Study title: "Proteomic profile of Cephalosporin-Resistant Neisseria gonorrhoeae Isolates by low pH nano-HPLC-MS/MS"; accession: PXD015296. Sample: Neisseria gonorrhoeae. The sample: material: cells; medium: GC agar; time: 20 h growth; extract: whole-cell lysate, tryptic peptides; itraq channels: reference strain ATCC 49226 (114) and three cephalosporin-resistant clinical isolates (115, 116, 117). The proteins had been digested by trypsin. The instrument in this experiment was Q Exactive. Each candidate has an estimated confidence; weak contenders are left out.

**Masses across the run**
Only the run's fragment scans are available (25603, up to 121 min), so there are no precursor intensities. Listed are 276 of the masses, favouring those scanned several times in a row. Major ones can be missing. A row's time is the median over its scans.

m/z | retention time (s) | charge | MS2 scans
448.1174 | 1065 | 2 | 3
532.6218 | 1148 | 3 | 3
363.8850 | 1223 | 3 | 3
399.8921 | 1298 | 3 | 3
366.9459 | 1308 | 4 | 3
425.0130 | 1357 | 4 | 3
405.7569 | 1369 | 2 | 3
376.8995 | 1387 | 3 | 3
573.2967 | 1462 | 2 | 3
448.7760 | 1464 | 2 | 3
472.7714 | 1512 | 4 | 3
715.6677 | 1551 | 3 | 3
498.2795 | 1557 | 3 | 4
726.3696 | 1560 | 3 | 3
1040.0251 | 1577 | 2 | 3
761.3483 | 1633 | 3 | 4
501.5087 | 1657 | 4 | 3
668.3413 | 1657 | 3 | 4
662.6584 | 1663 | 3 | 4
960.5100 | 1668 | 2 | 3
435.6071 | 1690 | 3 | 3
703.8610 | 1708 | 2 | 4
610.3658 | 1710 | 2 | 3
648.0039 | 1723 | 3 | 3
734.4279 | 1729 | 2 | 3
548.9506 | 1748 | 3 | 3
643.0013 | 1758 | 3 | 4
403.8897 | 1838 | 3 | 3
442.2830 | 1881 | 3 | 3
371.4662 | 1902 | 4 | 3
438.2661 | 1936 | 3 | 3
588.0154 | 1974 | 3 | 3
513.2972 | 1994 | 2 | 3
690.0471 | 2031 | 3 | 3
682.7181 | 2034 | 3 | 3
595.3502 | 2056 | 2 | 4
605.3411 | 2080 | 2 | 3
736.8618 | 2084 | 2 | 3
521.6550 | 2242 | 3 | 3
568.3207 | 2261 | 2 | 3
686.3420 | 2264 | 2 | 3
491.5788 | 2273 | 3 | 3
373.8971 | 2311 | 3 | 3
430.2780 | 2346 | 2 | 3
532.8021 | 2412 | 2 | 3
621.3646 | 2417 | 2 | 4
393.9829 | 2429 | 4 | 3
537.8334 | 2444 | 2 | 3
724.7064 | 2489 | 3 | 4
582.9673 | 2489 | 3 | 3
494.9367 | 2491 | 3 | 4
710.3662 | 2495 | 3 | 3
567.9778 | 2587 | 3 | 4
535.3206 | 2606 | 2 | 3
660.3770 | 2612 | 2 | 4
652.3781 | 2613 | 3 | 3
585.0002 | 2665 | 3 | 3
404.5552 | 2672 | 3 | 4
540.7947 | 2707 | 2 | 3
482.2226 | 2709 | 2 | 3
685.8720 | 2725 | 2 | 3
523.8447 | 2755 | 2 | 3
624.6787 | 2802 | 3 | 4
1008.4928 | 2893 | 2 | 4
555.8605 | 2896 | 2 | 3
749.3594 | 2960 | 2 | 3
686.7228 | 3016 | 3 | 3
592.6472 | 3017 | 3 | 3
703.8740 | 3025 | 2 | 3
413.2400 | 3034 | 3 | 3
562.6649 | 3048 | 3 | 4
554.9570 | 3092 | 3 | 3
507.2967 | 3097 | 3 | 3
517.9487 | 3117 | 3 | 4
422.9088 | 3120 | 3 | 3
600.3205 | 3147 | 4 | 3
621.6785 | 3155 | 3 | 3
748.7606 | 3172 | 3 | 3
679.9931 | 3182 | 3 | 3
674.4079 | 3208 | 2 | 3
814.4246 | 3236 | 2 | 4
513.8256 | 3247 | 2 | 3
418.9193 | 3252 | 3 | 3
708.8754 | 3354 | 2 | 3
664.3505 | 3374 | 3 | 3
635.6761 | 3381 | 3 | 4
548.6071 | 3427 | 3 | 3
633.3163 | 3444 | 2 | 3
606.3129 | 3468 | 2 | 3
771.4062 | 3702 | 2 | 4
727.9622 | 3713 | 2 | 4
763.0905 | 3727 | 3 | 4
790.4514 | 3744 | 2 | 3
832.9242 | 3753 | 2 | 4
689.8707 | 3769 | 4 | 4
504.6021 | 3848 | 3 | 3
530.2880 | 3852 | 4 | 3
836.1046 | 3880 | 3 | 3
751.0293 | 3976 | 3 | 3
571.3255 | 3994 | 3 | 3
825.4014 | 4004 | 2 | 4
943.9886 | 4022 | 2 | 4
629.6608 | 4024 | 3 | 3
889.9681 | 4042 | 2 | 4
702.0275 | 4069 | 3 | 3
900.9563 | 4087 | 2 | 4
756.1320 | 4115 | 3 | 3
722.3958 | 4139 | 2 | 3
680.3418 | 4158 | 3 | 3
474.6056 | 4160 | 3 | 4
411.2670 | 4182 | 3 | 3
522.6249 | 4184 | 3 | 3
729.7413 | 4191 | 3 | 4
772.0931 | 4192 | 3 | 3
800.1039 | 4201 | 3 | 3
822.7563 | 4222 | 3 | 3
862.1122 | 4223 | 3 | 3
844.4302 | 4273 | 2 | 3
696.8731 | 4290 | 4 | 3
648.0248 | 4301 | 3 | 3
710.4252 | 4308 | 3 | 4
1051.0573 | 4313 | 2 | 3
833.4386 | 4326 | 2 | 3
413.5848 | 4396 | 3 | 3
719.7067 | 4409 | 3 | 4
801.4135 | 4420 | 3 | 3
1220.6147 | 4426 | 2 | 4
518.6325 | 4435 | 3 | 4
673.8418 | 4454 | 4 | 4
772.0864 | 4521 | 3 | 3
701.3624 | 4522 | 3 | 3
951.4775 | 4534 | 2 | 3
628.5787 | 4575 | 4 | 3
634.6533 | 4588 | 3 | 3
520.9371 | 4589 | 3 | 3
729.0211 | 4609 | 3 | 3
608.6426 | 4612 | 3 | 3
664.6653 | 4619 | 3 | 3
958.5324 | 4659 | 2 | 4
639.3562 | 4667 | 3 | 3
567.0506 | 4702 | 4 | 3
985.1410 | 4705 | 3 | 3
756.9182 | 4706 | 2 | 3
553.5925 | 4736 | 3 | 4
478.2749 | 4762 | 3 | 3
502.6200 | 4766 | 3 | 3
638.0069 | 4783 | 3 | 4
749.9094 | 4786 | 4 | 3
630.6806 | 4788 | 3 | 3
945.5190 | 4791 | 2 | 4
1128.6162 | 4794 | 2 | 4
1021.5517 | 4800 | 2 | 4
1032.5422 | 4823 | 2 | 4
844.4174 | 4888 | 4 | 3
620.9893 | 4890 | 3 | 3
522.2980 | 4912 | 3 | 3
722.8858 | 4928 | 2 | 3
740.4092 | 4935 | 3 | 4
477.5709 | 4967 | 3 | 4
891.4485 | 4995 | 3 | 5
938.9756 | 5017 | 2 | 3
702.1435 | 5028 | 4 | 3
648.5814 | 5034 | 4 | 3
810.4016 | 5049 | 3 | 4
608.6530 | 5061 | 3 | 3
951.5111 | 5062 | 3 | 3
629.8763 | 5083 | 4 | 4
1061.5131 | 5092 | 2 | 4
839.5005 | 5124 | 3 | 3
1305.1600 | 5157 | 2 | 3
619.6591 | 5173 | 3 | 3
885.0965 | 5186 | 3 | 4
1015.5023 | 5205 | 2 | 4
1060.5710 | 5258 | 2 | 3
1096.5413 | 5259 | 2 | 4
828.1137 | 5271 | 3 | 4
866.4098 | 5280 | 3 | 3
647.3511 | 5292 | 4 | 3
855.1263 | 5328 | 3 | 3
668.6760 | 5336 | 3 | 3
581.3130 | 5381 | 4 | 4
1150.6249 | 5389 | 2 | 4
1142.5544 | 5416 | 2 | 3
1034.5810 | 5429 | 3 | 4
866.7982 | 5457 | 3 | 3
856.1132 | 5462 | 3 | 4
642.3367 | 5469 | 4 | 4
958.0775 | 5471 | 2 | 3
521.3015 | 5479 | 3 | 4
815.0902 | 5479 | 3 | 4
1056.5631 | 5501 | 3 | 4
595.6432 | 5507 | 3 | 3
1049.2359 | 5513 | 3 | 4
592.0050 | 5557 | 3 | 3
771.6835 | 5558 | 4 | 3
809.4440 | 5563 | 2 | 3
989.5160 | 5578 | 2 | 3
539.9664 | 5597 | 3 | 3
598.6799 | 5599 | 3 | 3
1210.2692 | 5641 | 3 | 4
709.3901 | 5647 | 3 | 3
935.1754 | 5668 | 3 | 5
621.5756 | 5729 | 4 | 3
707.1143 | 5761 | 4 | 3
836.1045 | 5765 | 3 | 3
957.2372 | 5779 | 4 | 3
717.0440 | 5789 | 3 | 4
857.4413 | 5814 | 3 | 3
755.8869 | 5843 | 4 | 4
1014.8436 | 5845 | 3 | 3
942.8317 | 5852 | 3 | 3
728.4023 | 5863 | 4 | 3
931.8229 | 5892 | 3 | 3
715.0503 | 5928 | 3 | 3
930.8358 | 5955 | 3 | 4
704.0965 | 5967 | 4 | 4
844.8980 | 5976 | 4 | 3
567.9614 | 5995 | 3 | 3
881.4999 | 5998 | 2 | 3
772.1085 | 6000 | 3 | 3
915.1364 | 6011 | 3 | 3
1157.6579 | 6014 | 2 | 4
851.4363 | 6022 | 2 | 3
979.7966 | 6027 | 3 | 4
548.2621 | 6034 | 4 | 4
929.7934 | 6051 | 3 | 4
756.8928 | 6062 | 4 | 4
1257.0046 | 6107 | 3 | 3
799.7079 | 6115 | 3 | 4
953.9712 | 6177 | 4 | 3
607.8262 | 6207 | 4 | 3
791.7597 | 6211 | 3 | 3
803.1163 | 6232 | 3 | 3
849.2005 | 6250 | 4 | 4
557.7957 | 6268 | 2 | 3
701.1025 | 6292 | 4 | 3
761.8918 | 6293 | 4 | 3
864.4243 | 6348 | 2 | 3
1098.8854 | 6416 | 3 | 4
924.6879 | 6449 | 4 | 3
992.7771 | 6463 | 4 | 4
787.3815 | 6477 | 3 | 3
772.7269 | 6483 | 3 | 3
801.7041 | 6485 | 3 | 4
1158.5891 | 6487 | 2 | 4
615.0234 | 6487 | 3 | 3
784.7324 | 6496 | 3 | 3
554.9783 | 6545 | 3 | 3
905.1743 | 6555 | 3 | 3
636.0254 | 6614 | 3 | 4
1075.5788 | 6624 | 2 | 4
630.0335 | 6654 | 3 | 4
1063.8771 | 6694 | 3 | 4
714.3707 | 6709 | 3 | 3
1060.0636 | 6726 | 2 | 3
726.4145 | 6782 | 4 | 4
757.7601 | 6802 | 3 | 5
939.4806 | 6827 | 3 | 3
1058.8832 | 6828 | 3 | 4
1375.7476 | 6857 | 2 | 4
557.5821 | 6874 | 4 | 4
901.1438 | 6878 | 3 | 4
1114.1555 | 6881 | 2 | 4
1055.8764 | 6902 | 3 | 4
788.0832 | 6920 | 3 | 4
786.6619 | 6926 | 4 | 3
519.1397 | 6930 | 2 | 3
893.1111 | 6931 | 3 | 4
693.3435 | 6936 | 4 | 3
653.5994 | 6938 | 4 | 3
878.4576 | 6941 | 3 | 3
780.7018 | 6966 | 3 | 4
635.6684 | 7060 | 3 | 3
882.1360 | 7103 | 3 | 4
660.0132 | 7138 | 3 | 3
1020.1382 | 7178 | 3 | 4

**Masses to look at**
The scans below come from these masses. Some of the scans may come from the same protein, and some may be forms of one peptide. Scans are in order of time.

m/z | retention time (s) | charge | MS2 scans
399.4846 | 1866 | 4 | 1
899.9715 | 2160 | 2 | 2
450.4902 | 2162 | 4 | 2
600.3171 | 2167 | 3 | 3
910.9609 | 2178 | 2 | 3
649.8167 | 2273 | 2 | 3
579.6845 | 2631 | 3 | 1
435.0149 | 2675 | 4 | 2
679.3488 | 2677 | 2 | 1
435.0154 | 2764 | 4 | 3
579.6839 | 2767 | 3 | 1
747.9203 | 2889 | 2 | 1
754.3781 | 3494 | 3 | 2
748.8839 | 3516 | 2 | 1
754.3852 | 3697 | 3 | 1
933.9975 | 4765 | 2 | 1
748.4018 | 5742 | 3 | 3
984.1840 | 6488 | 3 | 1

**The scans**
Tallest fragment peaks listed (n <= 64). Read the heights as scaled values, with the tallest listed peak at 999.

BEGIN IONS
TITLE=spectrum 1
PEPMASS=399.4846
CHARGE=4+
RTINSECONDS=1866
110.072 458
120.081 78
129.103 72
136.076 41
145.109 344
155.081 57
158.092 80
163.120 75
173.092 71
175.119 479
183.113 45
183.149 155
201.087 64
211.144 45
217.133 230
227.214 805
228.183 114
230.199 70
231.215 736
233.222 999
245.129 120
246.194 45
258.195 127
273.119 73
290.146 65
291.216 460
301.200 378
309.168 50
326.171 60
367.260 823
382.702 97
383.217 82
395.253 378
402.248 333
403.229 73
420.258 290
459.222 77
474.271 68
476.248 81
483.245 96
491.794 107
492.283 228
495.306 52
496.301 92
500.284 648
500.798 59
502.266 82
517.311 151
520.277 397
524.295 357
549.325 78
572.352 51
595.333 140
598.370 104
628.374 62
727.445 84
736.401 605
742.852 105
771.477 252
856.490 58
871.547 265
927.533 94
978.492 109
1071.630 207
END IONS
Peak labels: 175.119 y1 +R | 290.146 y2 +D | 403.229 y3 +I | 500.284 y4 +P | 871.547 y6 +VK(+144.10) | 500.798 y7²⁺ +E | 1071.630 y8 +A | 258.195 b1 +(+144.10)-L | 395.253 b2 +H | 524.295 b3 +E | 595.333 b4 +A | 474.271 b10³⁺ | 158.092 y1-NH3 | 273.119 y2-NH3 | 491.794 y7-H2O²⁺ | 492.283 y7-NH3²⁺ | 230.199 a1 | 367.260 a2 | 496.301 a3 | 326.171 int(PID) | 572.352 int(AEVK(+144.10)) | 598.370 int(EVK(+144.10)P) | 110.072 imm(H) | 145.109 intact tag
Match: (+144.10)-LHEAEVK(+144.10)PIDR
Probability: 99%
Protein: DUF560 domain-containing protein (E8M63_09210, A0AAX2TP83)

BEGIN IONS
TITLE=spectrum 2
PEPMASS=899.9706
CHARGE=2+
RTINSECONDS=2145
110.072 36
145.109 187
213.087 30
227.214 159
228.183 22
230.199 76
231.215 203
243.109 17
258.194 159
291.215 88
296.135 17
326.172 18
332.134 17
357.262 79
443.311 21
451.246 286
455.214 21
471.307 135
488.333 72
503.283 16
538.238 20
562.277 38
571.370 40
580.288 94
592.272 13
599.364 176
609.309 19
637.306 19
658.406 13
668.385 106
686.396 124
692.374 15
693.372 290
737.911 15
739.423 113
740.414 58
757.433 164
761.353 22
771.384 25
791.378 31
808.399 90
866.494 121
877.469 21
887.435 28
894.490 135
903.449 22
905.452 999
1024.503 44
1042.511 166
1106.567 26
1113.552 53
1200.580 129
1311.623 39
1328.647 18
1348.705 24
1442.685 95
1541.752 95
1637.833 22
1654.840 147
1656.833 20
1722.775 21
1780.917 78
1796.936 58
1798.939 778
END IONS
Peak labels: 291.215 y1 +K(+144.10) | 451.246 y2 +C(+57.02) | 580.288 y3 +E | 693.372 y4 +L | 808.399 y5 +D | 905.452 y6 +P | 1042.511 y7 +H | 1113.552 y8 +A | 1200.580 y9 +S | 1328.647 y10 +Q | 1442.685 y11 +N | 1541.752 y12 +V | 771.384 y12²⁺ | 258.194 b1 +(+144.10)-I | 357.262 b2 +V | 471.307 b3 +N | 599.364 b4 +Q | 686.396 b5 +S | 757.433 b6 +A | 894.490 b7 +H | 1106.567 b9 +PD | 1348.705 b11 +LE | 562.277 y3-H2O | 791.378 y5-NH3 | 887.435 y6-H2O | 1024.503 y7-H2O | 1311.623 y10-NH3 | 668.385 b5-H2O | 739.423 b6-H2O | 877.469 b7-NH3 | 230.199 a1 | 443.311 a3 | 571.370 a4 | 658.406 a5 | 866.494 a7 | 1798.939 precursor | 213.087 int(PD) | 243.109 int(NQ) | 296.135 int(SAH) | 326.172 int(PDL) | 455.214 int(PDLE) | 110.072 imm(H) | 145.109 intact tag
Match: (+144.10)-IVNQSAHPDLEC(+57.02)K(+144.10)
Probability: 99%
Protein: Cell division protein FtsZ (ftsZ, P72079)

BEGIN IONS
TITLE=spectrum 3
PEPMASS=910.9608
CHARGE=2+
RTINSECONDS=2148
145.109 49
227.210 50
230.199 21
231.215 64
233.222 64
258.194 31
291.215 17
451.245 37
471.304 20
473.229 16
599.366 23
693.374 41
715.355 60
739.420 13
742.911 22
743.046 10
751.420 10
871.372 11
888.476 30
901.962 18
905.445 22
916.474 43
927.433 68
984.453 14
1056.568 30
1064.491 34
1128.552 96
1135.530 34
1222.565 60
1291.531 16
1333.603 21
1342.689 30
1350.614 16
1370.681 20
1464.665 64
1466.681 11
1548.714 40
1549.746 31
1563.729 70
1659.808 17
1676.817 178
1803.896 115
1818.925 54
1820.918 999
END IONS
Compared with scan 2, this peptide measures about 21.98 Da heavier. The peaks in common include scan 2's b1, b3, b4, y1, y2 and y4. Moved by the same mass: scan 2's b9 to 1128.552, b11 to 1370.681, y6 to 927.433, y7 to 1064.491, y8 to 1135.530.
Peak labels: 291.215 y1 +K(+144.10) | 451.245 y2 +C(+57.02) | 693.374 y4 +LE | 927.433 y6 +PD(+21.98) | 1064.491 y7 +H | 1135.530 y8 +A | 1222.565 y9 +S | 1350.614 y10 +Q | 1464.665 y11 +N | 1563.729 y12 +V | 258.194 b1 +(+144.10)-I | 471.304 b3 +VN | 599.366 b4 +Q | 1128.552 b9 | 1370.681 b11 +LE | 1333.603 y10-NH3 | 739.420 b6-H2O | 230.199 a1 | 1342.689 a11 | 901.962 precursor-H2O²⁺ | 1820.918 precursor | 145.109 intact tag
Match: (+144.10)-IVNQSAHPDLEC(+57.02)K(+144.10) with a sodium ion in place of a proton (+21.982 Da); the site is not settled
Probability: 90%
Protein: Cell division protein FtsZ (ftsZ, P72079)

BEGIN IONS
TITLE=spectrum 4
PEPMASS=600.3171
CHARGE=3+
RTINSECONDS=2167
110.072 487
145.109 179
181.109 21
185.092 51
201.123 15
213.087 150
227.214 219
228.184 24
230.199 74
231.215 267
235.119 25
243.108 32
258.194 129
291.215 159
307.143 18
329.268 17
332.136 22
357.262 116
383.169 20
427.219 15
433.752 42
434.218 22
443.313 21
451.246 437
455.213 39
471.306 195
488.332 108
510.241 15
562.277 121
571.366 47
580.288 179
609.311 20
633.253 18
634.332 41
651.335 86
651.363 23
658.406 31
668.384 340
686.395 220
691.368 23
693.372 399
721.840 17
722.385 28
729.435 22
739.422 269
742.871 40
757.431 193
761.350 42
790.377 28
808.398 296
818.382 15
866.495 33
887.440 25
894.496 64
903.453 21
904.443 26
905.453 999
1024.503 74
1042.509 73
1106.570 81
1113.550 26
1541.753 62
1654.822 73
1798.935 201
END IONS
Same neutral mass as scan 2, in a different charge state and at about the same time. Shared peaks include scan 2's y2, y3, y4, y5, y6, y7, y8 and y12.
Peak labels: 291.215 y1 +K(+144.10) | 451.246 y2 +C(+57.02) | 580.288 y3 +E | 693.372 y4 +L | 808.398 y5 +D | 905.453 y6 +P | 1042.509 y7 +H | 1113.550 y8 +A | 721.840 y11²⁺ +NQS | 1541.753 y12 +V | 258.194 b1 +(+144.10)-I | 357.262 b2 +V | 471.306 b3 +N | 686.395 b5 +QS | 757.431 b6 +A | 894.496 b7 +H | 1106.570 b9 +PD | 434.218 y2-NH3 | 562.277 y3-H2O | 887.440 y6-H2O | 1024.503 y7-H2O | 668.384 b5-H2O | 739.422 b6-H2O | 230.199 a1 | 329.268 a2 | 443.313 a3 | 729.435 a6 | 866.495 a7 | 1798.935 precursor | 185.092 int(PD-CO) | 213.087 int(PD) | 235.119 int(HP) | 243.108 int(NQ) | 455.213 int(PDLE) | 110.072 imm(H) | 145.109 intact tag
Match: (+144.10)-IVNQSAHPDLEC(+57.02)K(+144.10)
Probability: 99%
Protein: Cell division protein FtsZ (ftsZ, P72079)

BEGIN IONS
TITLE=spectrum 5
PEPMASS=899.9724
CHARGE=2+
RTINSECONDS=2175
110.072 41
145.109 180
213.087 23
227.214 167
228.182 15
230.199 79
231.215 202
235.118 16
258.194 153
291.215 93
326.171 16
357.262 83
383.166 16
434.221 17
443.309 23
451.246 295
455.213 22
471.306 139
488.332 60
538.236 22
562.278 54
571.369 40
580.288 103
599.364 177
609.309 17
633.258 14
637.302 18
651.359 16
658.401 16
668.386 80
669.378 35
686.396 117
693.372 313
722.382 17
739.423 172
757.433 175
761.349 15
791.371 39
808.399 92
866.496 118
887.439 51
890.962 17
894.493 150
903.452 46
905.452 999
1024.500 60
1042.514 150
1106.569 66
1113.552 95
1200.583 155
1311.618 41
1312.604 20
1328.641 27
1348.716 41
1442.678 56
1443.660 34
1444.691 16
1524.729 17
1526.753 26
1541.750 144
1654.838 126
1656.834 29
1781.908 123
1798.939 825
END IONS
The same neutral mass as scan 4, in a different charge state and at about the same time. The peaks in common include that scan's y2, y3, y4, y5, y6, y7, y8 and y12.
Peak labels: 291.215 y1 +K(+144.10) | 451.246 y2 +C(+57.02) | 580.288 y3 +E | 693.372 y4 +L | 808.399 y5 +D | 905.452 y6 +P | 1042.514 y7 +H | 1113.552 y8 +A | 1200.583 y9 +S | 1328.641 y10 +Q | 1442.678 y11 +N | 1541.750 y12 +V | 258.194 b1 +(+144.10)-I | 357.262 b2 +V | 471.306 b3 +N | 599.364 b4 +Q | 686.396 b5 +S | 757.433 b6 +A | 894.493 b7 +H | 1106.569 b9 +PD | 434.221 y2-NH3 | 562.278 y3-H2O | 791.371 y5-NH3 | 887.439 y6-H2O | 1024.500 y7-H2O | 1311.618 y10-NH3 | 1524.729 y12-NH3 | 668.386 b5-H2O | 739.423 b6-H2O | 230.199 a1 | 443.309 a3 | 571.369 a4 | 658.401 a5 | 866.496 a7 | 890.962 precursor-H2O²⁺ | 1798.939 precursor | 213.087 int(PD) | 235.118 int(HP) | 326.171 int(PDL) | 455.213 int(PDLE) | 110.072 imm(H) | 145.109 intact tag
Match: (+144.10)-IVNQSAHPDLEC(+57.02)K(+144.10)
Probability: 99%
Protein: Cell division protein FtsZ (ftsZ, P72079)

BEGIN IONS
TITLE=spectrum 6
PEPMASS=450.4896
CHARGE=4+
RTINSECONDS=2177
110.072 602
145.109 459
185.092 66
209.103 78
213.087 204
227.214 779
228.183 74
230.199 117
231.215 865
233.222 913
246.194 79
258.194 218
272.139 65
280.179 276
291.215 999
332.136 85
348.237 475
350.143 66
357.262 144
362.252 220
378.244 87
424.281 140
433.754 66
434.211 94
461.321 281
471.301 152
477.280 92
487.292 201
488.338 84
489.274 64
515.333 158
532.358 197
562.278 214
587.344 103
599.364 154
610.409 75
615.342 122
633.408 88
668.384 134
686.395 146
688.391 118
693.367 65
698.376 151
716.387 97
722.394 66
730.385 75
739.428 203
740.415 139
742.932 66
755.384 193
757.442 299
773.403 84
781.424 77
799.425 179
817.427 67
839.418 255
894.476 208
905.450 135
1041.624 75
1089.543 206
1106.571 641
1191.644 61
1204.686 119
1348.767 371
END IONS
Same neutral mass as scan 4, in a different charge state and at about the same time. Shared peaks include that scan's b1, b2, b3, b5, b9, y1, y4 and y6.
Peak labels: 291.215 y1 +K(+144.10) | 693.367 y4 +LEC(+57.02) | 905.450 y6 +PD | 258.194 b1 +(+144.10)-I | 357.262 b2 +V | 471.301 b3 +N | 599.364 b4 +Q | 686.395 b5 +S | 1106.571 b9 | 562.278 y3-H2O | 668.384 b5-H2O | 739.428 b6-H2O | 740.415 b6-NH3 | 1089.543 b9-NH3 | 230.199 a1 | 350.143 int(HPD) | 110.072 imm(H) | 145.109 intact tag
Match: (+144.10)-IVNQSAHPDLEC(+57.02)K(+144.10)
Probability: 99%
Protein: Cell division protein FtsZ (ftsZ, P72079)

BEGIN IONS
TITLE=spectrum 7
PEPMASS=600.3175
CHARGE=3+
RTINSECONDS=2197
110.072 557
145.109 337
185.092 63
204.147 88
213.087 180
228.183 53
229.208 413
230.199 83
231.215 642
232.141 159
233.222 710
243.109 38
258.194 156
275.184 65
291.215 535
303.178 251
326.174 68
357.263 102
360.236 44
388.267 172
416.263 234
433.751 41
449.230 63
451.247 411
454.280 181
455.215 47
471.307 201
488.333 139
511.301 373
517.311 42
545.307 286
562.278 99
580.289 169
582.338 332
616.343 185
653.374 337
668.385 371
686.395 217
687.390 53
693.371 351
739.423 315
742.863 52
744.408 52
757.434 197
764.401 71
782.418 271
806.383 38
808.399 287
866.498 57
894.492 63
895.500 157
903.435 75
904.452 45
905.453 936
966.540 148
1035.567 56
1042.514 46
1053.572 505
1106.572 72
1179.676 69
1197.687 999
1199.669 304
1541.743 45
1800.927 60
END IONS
The same neutral mass as scan 5, at another charge and at about the same time. Recurring here: that scan's y1, y2, y3, y4, y5, y6, y7 and y12.
Peak labels: 291.215 y1 +K(+144.10) | 451.247 y2 +C(+57.02) | 580.289 y3 +E | 693.371 y4 +L | 808.399 y5 +D | 905.453 y6 +P | 1042.514 y7 +H | 1541.743 y12 | 258.194 b1 +(+144.10)-I | 357.263 b2 +V | 471.307 b3 +N | 686.395 b5 +QS | 757.434 b6 +A | 894.492 b7 +H | 1106.572 b9 +PD | 562.278 y3-H2O | 454.280 b3-NH3 | 582.338 b4-NH3 | 668.385 b5-H2O | 739.423 b6-H2O | 230.199 a1 | 866.498 a7 | 185.092 int(PD-CO) | 213.087 int(PD) | 243.109 int(NQ) | 326.174 int(PDL) | 455.215 int(PDLE) | 110.072 imm(H) | 145.109 intact tag
Match: (+144.10)-IVNQSAHPDLEC(+57.02)K(+144.10)
Probability: 99%
Protein: Cell division protein FtsZ (ftsZ, P72079)
Probably co-isolated: (+144.10)-SALEAAGYK(+144.10), charge 2, m/z 599.34; its peaks: 303.178 b2 | 416.263 b3 | 511.301 y3 | 545.307 b4 | 616.343 b5 | 653.374 y5 | 782.418 y6 | 895.500 y7 | 966.540 y8

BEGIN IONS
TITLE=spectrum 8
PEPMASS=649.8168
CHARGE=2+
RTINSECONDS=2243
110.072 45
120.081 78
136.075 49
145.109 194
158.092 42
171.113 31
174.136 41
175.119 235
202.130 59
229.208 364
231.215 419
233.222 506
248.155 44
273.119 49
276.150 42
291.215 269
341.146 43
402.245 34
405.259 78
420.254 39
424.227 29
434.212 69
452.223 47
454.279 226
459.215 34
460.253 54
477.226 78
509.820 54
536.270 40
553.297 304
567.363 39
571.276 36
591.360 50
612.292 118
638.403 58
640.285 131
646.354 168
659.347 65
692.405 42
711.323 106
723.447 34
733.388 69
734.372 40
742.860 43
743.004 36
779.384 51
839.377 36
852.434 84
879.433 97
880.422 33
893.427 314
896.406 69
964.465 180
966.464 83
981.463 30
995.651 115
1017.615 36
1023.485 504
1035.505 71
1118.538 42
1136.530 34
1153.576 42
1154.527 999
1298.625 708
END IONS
Peak labels: 175.119 y1 +R | 460.253 y4 +GID | 659.347 y6 +AQ | 879.433 y8 +GY | 966.464 y9 +S | 1023.485 y10 +G | 276.150 b1 +(+144.10)-M | 477.226 b4 +GSG | 640.285 b5 +Y | 711.323 b6 +A | 839.377 b7 +Q | 896.406 b8 +G | 158.092 y1-NH3 | 273.119 y2-NH3 | 459.215 b4-H2O | 248.155 a1 | 612.292 a5 | 1298.625 precursor | 136.075 imm(Y) | 145.109 intact tag
Match: (+144.10)-MGSGYAQGIDR
Probability: 99%
Protein: Cell division protein FtsZ (ftsZ, P72079)

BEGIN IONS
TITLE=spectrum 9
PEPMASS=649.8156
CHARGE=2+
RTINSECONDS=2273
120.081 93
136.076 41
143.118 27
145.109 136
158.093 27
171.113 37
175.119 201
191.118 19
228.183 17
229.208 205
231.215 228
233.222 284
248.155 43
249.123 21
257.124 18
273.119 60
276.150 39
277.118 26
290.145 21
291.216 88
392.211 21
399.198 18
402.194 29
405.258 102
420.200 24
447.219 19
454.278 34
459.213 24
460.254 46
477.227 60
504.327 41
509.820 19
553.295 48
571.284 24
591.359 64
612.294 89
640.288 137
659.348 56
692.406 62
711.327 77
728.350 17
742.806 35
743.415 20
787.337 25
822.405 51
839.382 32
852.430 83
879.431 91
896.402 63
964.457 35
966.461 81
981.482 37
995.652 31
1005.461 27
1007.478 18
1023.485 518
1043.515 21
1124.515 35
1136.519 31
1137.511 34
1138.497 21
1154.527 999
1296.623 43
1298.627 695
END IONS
Same precursor as scan 8. Shared peaks include scan 8's b7, b8, y1, y4, y6, y8, y9 and y10.
Peak labels: 175.119 y1 +R | 290.145 y2 +D | 460.254 y4 +GI | 659.348 y6 +AQ | 822.405 y7 +Y | 879.431 y8 +G | 966.461 y9 +S | 1023.485 y10 +G | 276.150 b1 +(+144.10)-M | 420.200 b3 +GS | 477.227 b4 +G | 640.288 b5 +Y | 711.327 b6 +A | 839.382 b7 +Q | 896.402 b8 +G | 1124.515 b10 +ID | 158.093 y1-NH3 | 273.119 y2-NH3 | 571.284 y5-NH3 | 1005.461 y10-H2O | 402.194 b3-H2O | 459.213 b4-H2O | 248.155 a1 | 392.211 a3 | 612.294 a5 | 1298.627 precursor | 257.124 int(AQG) | 136.076 imm(Y) | 145.109 intact tag
Match: (+144.10)-MGSGYAQGIDR
Probability: 99%
Protein: Cell division protein FtsZ (ftsZ, P72079)

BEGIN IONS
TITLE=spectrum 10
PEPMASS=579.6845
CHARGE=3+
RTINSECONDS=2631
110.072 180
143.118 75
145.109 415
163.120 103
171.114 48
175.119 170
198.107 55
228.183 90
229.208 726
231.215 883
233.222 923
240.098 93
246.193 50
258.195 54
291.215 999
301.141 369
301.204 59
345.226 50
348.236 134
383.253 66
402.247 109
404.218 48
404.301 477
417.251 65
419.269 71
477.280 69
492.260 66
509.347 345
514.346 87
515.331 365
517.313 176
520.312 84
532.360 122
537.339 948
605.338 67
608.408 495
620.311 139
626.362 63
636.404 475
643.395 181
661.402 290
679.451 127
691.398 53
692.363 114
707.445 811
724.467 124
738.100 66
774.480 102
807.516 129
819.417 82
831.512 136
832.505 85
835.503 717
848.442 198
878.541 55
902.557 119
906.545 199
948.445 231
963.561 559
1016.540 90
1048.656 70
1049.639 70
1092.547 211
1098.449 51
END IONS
Peak labels: 291.215 y1 +K(+144.10) | 404.301 y2 +L | 532.360 y3 +Q | 661.402 y4 +E | 774.480 y5 +L | 831.512 y6 +G | 902.557 y7 +A | 537.339 b3 +(+144.10)-RVH | 636.404 b4 +V | 707.445 b5 +A | 835.503 b6 +Q | 906.545 b7 +A | 963.561 b8 +G | 514.346 y3-H2O | 515.331 y3-NH3 | 643.395 y4-H2O | 383.253 b2-NH3 | 520.312 b3-NH3 | 345.226 b5-H2O²⁺ | 509.347 a3 | 679.451 a5 | 878.541 a7 | 143.118 int(VA-CO) | 171.114 int(VA) | 110.072 imm(H) | 145.109 intact tag
Match: (+144.10)-RVHVAQAGLEQLK(+144.10)
Probability: 99%
Protein: Cell division protein FtsZ (ftsZ, P72079)

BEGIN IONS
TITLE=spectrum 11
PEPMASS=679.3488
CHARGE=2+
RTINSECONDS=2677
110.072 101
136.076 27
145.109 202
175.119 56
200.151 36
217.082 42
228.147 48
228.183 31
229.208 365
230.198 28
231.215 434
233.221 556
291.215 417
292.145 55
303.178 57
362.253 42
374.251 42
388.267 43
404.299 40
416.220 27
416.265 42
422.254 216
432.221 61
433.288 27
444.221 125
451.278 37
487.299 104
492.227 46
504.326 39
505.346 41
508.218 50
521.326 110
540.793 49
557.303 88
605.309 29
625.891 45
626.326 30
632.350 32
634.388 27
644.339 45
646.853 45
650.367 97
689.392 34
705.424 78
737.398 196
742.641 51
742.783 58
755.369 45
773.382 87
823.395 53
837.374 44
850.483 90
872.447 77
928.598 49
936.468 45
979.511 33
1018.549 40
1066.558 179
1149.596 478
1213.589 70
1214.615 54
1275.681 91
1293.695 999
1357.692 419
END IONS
Peak labels: 291.215 y1 +K(+144.10) | 422.254 y2 +M | 521.326 y3 +V | 650.367 y4 +E | 737.398 y5 +S | 850.483 y6 +L | 979.511 y7 +E | 1066.558 y8 +S | 292.145 b1 +(+144.10)-M(+15.99) | 508.218 b3 +SE | 837.374 b6 +LSE | 632.350 y4-H2O | 444.221 b3-CH4SO | 557.303 b4-CH4SO | 644.339 b5-CH4SO | 773.382 b6-CH4SO | 872.447 b7-CH4SO | 1357.692 precursor | 145.109 intact tag
Match: (+144.10)-M(+15.99)SELSEVMK(+144.10)
Probability: 99%
Protein: Cell division protein FtsZ (ftsZ, P72079)

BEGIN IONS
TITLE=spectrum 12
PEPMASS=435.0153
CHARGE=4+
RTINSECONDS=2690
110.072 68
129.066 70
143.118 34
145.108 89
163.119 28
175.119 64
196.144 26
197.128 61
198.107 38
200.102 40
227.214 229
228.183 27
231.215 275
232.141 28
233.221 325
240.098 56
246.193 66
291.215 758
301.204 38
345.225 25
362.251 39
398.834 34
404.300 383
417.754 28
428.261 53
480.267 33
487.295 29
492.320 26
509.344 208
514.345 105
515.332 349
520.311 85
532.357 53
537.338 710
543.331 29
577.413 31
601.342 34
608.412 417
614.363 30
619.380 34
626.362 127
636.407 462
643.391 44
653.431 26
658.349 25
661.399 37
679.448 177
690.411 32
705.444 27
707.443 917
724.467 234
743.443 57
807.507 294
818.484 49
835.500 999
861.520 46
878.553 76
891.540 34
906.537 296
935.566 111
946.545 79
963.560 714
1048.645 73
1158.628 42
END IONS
Same neutral mass as scan 10, at another charge. Shared peaks include that scan's b5, b6, b7, b8, y1, y2, y3 and y4.
Peak labels: 291.215 y1 +K(+144.10) | 404.300 y2 +L | 532.357 y3 +Q | 661.399 y4 +E | 537.338 b3 +(+144.10)-RVH | 636.407 b4 +V | 707.443 b5 +A | 835.500 b6 +Q | 906.537 b7 +A | 963.560 b8 +G | 514.345 y3-H2O | 515.332 y3-NH3 | 643.391 y4-H2O | 520.311 b3-NH3 | 619.380 b4-NH3 | 690.411 b5-NH3 | 509.344 a3 | 608.412 a4 | 679.448 a5 | 807.507 a6 | 935.566 a8 | 129.066 int(AG) | 200.102 int(AQ) | 110.072 imm(H) | 145.108 intact tag
Match: (+144.10)-RVHVAQAGLEQLK(+144.10)
Probability: 99%
Protein: Cell division protein FtsZ (ftsZ, P72079)

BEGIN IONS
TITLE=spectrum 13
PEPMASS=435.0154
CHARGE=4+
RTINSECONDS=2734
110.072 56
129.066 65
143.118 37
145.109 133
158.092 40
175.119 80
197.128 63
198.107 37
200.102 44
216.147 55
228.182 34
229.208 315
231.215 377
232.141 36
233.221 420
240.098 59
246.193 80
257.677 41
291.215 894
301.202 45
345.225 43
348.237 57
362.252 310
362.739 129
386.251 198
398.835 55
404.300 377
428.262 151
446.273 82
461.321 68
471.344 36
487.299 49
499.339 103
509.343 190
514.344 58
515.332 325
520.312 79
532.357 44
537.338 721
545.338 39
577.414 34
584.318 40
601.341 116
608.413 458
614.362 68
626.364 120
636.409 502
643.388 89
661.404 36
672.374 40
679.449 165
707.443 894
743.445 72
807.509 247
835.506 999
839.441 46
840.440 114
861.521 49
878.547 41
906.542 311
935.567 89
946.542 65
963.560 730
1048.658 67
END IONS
The same precursor as scan 12. The peaks in common include scan 12's b5, b6, b7, b8, y1, y2, y3 and y4.
Peak labels: 291.215 y1 +K(+144.10) | 404.300 y2 +L | 532.357 y3 +Q | 661.404 y4 +E | 537.338 b3 +(+144.10)-RVH | 636.409 b4 +V | 707.443 b5 +A | 835.506 b6 +Q | 906.542 b7 +A | 963.560 b8 +G | 514.344 y3-H2O | 515.332 y3-NH3 | 643.388 y4-H2O | 520.312 b3-NH3 | 345.225 b5-H2O²⁺ | 946.542 b8-NH3 | 509.343 a3 | 608.413 a4 | 679.449 a5 | 807.509 a6 | 878.547 a7 | 935.567 a8 | 129.066 int(AG) | 200.102 int(AQ) | 110.072 imm(H) | 145.109 intact tag
Match: (+144.10)-RVHVAQAGLEQLK(+144.10)
Probability: 99%
Protein: Cell division protein FtsZ (ftsZ, P72079)

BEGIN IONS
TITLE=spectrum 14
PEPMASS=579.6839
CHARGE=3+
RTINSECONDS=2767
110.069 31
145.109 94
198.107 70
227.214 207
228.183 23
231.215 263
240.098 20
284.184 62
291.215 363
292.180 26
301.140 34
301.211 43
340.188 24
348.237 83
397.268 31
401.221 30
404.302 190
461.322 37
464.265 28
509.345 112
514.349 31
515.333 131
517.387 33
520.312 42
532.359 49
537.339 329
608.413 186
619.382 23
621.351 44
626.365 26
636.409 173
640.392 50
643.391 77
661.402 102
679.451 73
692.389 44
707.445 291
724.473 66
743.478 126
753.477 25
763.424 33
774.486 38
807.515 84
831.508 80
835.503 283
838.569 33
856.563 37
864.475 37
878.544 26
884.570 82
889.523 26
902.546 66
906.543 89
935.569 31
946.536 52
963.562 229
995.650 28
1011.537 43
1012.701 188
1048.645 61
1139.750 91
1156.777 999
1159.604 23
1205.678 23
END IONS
The same precursor as scan 10, but 2 min later. The peaks in common include that scan's b8, y1, y2, y3, y4, y5, y6 and y7.
Peak labels: 291.215 y1 +K(+144.10) | 404.302 y2 +L | 532.359 y3 +Q | 661.402 y4 +E | 774.486 y5 +L | 831.508 y6 +G | 902.546 y7 +A | 301.211 b1 +(+144.10)-R | 537.339 b3 +VH | 636.409 b4 +V | 707.445 b5 +A | 835.503 b6 +Q | 906.543 b7 +A | 963.562 b8 +G | 514.349 y3-H2O | 515.333 y3-NH3 | 643.391 y4-H2O | 520.312 b3-NH3 | 619.382 b4-NH3 | 946.536 b8-NH3 | 509.345 a3 | 608.413 a4 | 679.451 a5 | 807.515 a6 | 878.544 a7 | 935.569 a8 | 145.109 intact tag
Match: (+144.10)-RVHVAQAGLEQLK(+144.10)
Probability: 99%
Protein: Cell division protein FtsZ (ftsZ, P72079)
Probably co-isolated: (+144.10)-FTAAC(+57.02)LGK(+144.10), charge 2, m/z 578.33; its peaks: 348.237 y2 | 461.322 y3 | 464.265 b3 | 621.351 y4 | 692.389 y5 | 763.424 y6 | 864.475 y7

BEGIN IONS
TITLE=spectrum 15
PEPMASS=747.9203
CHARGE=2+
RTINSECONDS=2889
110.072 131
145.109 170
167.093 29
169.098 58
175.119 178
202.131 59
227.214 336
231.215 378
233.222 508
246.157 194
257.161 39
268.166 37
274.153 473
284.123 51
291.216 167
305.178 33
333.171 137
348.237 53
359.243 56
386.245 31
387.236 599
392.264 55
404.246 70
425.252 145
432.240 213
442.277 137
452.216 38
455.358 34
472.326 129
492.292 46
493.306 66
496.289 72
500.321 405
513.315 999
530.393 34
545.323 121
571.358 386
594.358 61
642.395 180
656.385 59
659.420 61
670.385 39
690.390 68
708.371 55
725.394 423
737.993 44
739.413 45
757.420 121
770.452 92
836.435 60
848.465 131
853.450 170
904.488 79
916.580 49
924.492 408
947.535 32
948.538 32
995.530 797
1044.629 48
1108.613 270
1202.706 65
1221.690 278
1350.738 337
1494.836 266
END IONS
Peak labels: 175.119 y1 +R | 442.277 y4 +PAV | 513.315 y5 +A | 725.394 y7 +PD | 853.450 y8 +Q | 924.492 y9 +A | 995.530 y10 +A | 1108.613 y11 +I | 1221.690 y12 +L | 274.153 b1 +(+144.10)-E | 387.236 b2 +L | 500.321 b3 +I | 571.358 b4 +A | 642.395 b5 +A | 770.452 b6 +Q | 257.161 y2-NH3 | 425.252 y4-NH3 | 496.289 y5-NH3 | 708.371 y7-NH3 | 246.157 a1 | 359.243 a2 | 472.326 a3 | 739.413 precursor-NH3²⁺ | 1494.836 precursor | 169.098 int(AP) | 268.166 int(PAV) | 284.123 int(PDA) | 452.216 int(PDAPA) | 145.109 intact tag
Match: (+144.10)-ELIAAQPDAPAVR
Probability: 99%
Protein: DUF560 domain-containing protein (E8M63_09210, A0AAX2TP83)

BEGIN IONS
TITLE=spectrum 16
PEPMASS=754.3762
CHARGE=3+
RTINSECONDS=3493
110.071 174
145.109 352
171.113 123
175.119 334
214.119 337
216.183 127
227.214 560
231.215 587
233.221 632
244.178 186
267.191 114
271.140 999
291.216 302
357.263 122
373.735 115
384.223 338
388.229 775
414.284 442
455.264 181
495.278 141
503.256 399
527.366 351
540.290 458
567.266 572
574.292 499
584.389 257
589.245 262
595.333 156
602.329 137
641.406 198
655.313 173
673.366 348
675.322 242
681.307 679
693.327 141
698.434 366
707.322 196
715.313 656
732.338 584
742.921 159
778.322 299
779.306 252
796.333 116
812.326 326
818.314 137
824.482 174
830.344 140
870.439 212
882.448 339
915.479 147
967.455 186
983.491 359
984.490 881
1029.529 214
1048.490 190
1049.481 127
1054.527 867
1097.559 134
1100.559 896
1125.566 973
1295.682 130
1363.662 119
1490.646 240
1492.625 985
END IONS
Peak labels: 175.119 y1 +R | 388.229 y3 +NV | 503.256 y4 +N(+0.98) | 574.292 y5 +A | 673.366 y6 +V | 1048.490 y9 +NNM(+15.99) | 244.178 b1 +(+144.10)-V | 357.263 b2 +I | 414.284 b3 +G | 527.366 b4 +L | 584.389 b5 +G | 641.406 b6 +G | 698.434 b7 +G | 915.479 b9 +GC(+57.02) | 1029.529 b10 +N | 1100.559 b11 +A | 870.439 y8-CH4SO | 984.490 y9-CH4SO | 216.183 a1 | 145.109 intact tag
Match: (+144.10)-VIGLGGGGC(+57.02)NAINNM(+15.99)VAN(+0.98)NVR
Probability: 98%
Protein: Cell division protein FtsZ (ftsZ, P72079)

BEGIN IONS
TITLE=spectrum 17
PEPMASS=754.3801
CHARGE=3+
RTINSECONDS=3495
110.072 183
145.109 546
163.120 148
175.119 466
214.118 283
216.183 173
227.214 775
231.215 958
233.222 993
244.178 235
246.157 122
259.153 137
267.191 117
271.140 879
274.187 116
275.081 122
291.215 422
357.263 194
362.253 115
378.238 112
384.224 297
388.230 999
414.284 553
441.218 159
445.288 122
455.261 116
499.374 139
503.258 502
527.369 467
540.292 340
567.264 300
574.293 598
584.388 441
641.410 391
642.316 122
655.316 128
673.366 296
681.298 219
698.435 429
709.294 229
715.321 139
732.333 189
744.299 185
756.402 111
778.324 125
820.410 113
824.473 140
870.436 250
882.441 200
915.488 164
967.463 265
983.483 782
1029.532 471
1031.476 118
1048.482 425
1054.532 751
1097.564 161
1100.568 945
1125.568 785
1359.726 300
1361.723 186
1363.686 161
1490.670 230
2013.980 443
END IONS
Same precursor as scan 16 and at about the same time. Shared peaks include that scan's b10, b11, y1, y3, y4, y5, y6 and y9.
Peak labels: 175.119 y1 +R | 274.187 y2 +V | 388.230 y3 +N | 503.258 y4 +N(+0.98) | 574.293 y5 +A | 673.366 y6 +V | 820.410 y7 +M(+15.99) | 1048.482 y9 +NN | 244.178 b1 +(+144.10)-V | 357.263 b2 +I | 414.284 b3 +G | 527.369 b4 +L | 584.388 b5 +G | 641.410 b6 +G | 698.435 b7 +G | 915.488 b9 +GC(+57.02) | 1029.532 b10 +N | 1100.568 b11 +A | 756.402 y7-CH4SO | 1097.564 y10-CH4SO | 216.183 a1 | 499.374 a4 | 275.081 int(GGC(+57.02)) | 145.109 intact tag
Match: (+144.10)-VIGLGGGGC(+57.02)NAINNM(+15.99)VAN(+0.98)NVR
Probability: 95%
Protein: Cell division protein FtsZ (ftsZ, P72079)

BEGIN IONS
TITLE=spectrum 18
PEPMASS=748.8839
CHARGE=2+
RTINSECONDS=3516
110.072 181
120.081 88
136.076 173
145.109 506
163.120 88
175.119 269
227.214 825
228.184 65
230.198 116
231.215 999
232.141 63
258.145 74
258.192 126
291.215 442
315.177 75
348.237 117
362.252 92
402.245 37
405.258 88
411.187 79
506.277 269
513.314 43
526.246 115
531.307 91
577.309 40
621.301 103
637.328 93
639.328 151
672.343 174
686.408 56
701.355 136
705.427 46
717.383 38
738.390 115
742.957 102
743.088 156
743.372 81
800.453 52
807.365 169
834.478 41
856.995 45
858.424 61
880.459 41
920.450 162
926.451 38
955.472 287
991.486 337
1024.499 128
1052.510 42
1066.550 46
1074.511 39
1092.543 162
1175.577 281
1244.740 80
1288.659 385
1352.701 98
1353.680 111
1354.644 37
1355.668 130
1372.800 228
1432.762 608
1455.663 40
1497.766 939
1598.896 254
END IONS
Peak labels: 175.119 y1 +R | 621.301 y5 | 807.365 y7 +GE | 920.450 y8 +L | 1092.543 y10 +TA | 258.192 b1 +(+144.10)-L | 506.277 b3 +M(+15.99)T | 577.309 b4 +A | 991.486 b8 | 1074.511 y10-H2O | 1175.577 y11-CH4SO | 513.314 b4-CH4SO | 230.198 a1 | 145.109 intact tag
Match: (+144.10)-LM(+15.99)TALGEDVTMR
Probability: 99%
Protein: Cell division protein FtsZ (ftsZ, P72079)

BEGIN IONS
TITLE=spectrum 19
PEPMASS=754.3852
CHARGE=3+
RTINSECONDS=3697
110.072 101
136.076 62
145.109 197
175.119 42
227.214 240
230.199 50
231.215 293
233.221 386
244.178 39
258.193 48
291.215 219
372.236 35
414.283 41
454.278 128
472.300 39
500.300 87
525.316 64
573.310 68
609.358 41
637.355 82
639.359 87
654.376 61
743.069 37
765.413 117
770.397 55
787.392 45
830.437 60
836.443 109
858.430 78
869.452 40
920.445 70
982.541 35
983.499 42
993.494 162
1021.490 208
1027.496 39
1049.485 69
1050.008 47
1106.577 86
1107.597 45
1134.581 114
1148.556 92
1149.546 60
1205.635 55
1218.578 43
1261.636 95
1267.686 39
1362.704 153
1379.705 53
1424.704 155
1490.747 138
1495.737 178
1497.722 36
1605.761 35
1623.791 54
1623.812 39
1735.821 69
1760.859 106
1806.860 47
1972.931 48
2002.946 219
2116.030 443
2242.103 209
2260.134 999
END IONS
Peak labels: 175.119 y1 +R | 573.310 y5 | 244.178 b1 +(+144.10)-V | 414.283 b3 +IG | 983.499 y9-CH4SO | 1424.704 b14-NH3 | 2260.134 precursor | 145.109 intact tag
Match: (+144.10)-VIGLGGGGC(+57.02)NAINNM(+15.99)VANNVR as its M+1 isotope
Probability: 35%
Protein: Cell division protein FtsZ (ftsZ, P72079), if the peptide is right

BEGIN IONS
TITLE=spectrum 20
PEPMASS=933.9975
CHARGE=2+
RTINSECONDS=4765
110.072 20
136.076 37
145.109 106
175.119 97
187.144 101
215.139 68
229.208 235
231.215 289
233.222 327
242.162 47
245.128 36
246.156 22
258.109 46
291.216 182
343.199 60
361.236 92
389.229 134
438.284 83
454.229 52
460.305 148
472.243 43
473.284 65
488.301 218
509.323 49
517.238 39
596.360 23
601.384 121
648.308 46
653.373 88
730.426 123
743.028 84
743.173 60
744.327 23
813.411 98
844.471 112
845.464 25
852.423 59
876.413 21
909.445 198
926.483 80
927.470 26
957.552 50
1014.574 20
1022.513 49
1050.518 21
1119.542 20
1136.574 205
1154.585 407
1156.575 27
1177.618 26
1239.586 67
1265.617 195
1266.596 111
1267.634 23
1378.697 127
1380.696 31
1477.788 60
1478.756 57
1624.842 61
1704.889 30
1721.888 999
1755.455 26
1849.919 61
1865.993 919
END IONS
Peak labels: no assignments
Match: unknown

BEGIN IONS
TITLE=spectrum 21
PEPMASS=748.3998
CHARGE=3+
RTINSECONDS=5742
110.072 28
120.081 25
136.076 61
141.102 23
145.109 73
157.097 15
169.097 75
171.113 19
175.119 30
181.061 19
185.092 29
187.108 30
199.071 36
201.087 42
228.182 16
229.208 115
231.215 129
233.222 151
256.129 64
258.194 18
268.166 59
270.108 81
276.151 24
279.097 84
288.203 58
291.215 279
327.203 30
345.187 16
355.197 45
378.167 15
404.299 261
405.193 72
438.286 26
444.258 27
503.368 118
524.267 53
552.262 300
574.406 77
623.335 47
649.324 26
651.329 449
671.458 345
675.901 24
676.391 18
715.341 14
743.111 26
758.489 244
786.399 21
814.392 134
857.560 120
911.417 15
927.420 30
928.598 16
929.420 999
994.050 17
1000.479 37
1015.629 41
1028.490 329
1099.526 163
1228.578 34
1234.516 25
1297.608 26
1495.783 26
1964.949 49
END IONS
Peak labels: 291.215 y1 +K(+144.10) | 404.299 y2 +I | 503.368 y3 +V | 574.406 y4 +A | 671.458 y5 +P | 758.489 y6 +S | 857.560 y7 +V | 928.598 y8 +A | 1015.629 y9 +S | 276.151 b1 +(+144.10)-M | 405.193 b2 +E | 552.262 b3 +F | 651.329 b4 +V | 814.392 b5 +Y | 929.420 b6 +D | 1028.490 b7 +V | 1099.526 b8 +A | 1228.578 b9 +E | 911.417 b6-H2O | 524.267 a3 | 623.335 a4 | 786.399 a5 | 141.102 int(PA-CO) | 157.097 int(SP-CO) | 169.097 int(PA) | 171.113 int(VA) | 185.092 int(SP) | 187.108 int(VS) | 201.087 int(AE) | 256.129 int(SPA) | 268.166 int(PAV) | 279.097 int(YD) | 355.197 int(AVSP) | 378.167 int(VYD) | 120.081 imm(F) | 136.076 imm(Y) | 145.109 intact tag
Match: (+144.10)-MEFVYDVAESAVSPAVIK(+144.10)
Probability: 99%
Protein: Cell division protein FtsZ (ftsZ, P72079)

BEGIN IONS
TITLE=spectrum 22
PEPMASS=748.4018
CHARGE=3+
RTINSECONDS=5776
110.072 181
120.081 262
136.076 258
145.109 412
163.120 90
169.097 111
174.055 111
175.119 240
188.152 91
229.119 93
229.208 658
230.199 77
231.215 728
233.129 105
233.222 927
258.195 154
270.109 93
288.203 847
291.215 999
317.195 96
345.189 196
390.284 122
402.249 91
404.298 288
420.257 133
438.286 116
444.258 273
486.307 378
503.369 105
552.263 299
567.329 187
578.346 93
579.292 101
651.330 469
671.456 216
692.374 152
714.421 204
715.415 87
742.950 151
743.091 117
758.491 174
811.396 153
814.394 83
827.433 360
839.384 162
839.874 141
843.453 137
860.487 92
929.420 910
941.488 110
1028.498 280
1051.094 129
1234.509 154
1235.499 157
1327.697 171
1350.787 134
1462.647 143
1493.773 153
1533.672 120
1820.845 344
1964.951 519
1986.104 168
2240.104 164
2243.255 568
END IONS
The same precursor as scan 21. The peaks in common include that scan's b5, b6, b7, y1, y2, y3, y5 and y6.
Peak labels: 291.215 y1 +K(+144.10) | 404.298 y2 +I | 503.369 y3 +V | 671.456 y5 +PA | 758.491 y6 +S | 552.263 b3 +(+144.10)-MEF | 651.330 b4 +V | 814.394 b5 +Y | 929.420 b6 +D | 1028.498 b7 +V | 120.081 imm(F) | 136.076 imm(Y) | 145.109 intact tag
Match: (+144.10)-MEFVYDVAESAVSPAVIK(+144.10)
Probability: 99%
Protein: Cell division protein FtsZ (ftsZ, P72079)

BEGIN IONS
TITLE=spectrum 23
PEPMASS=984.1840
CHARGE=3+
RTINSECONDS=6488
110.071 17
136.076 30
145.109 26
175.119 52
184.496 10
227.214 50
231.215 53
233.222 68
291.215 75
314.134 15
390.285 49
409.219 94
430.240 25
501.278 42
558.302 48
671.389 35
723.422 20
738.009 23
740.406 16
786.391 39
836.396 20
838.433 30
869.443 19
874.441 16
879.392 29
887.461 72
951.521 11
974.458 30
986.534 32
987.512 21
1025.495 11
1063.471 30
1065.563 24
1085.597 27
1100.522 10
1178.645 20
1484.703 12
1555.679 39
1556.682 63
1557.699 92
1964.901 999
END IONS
Peak labels: 291.215 y1 +K(+144.10) | 390.285 y2 +V | 723.422 y5 +FAD | 838.433 y6 +D | 951.521 y7 +L | 1065.563 y8 +N | 1178.645 y9 +I | 430.240 b3 +(+144.10)-DAV | 501.278 b4 +A | 558.302 b5 +G | 671.389 b6 +I | 887.461 b8 +SE | 986.534 b9 +V | 1085.597 b10 +V | 874.441 y14-NH3²⁺ | 740.406 b7-H2O | 869.443 b8-H2O | 314.134 int(PSE) | 145.109 intact tag
Match: (+144.10)-DAVAGISEVVTC(+57.02)PSEIINLDFADVK(+144.10)
Probability: 99%
Protein: Cell division protein FtsZ (ftsZ, P72079)

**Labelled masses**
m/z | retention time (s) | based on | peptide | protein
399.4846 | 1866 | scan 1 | (+144.10)-LHEAEVK(+144.10)PIDR | DUF560 domain-containing protein (A0AAX2TP83)
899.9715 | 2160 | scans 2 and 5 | (+144.10)-IVNQSAHPDLEC(+57.02)K(+144.10) | ftsZ
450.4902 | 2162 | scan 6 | (+144.10)-IVNQSAHPDLEC(+57.02)K(+144.10) | ftsZ
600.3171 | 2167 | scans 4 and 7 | (+144.10)-IVNQSAHPDLEC(+57.02)K(+144.10) | ftsZ
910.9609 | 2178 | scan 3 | (+144.10)-IVNQSAHPDLEC(+57.02)K(+144.10), carrying a sodium ion in place of a proton (+21.982 Da) at an undetermined site | ftsZ
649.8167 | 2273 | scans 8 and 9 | (+144.10)-MGSGYAQGIDR | ftsZ
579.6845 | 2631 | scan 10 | (+144.10)-RVHVAQAGLEQLK(+144.10) | ftsZ
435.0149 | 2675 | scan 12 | (+144.10)-RVHVAQAGLEQLK(+144.10) | ftsZ
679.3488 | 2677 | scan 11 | (+144.10)-M(+15.99)SELSEVMK(+144.10) | ftsZ
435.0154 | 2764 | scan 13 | (+144.10)-RVHVAQAGLEQLK(+144.10) | ftsZ
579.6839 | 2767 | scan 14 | (+144.10)-RVHVAQAGLEQLK(+144.10) | ftsZ
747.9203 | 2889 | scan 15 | (+144.10)-ELIAAQPDAPAVR | DUF560 domain-containing protein (A0AAX2TP83)
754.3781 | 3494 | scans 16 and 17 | (+144.10)-VIGLGGGGC(+57.02)NAINNM(+15.99)VAN(+0.98)NVR | ftsZ
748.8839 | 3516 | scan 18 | (+144.10)-LM(+15.99)TALGEDVTMR | ftsZ
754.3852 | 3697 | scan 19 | (+144.10)-VIGLGGGGC(+57.02)NAINNM(+15.99)VANNVR as its M+1 isotope (only a guess) | ftsZ, if the peptide is right
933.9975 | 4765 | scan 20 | unknown | -
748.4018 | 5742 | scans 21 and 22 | (+144.10)-MEFVYDVAESAVSPAVIK(+144.10) | ftsZ
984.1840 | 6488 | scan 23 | (+144.10)-DAVAGISEVVTC(+57.02)PSEIINLDFADVK(+144.10) | ftsZ

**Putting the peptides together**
- Scans 1 and 15: 2 peptides of DUF560 domain-containing protein (E8M63_09210, A0AAX2TP83). These scans cover residues 49-59 and 144-156 of its 489 residues.
- Scans 2, 3, 4, 5, 6, 7, 8, 9, 10, 11, 12, 13, 14, 16, 17, 18, 21, 22 and 23: 8 peptides of Cell division protein FtsZ (ftsZ, P72079). These scans cover residues 1-39, 145-157, 171-182, 194-218, 229-239 and 277-298 of its 392 residues. Scan 19 may belong here too.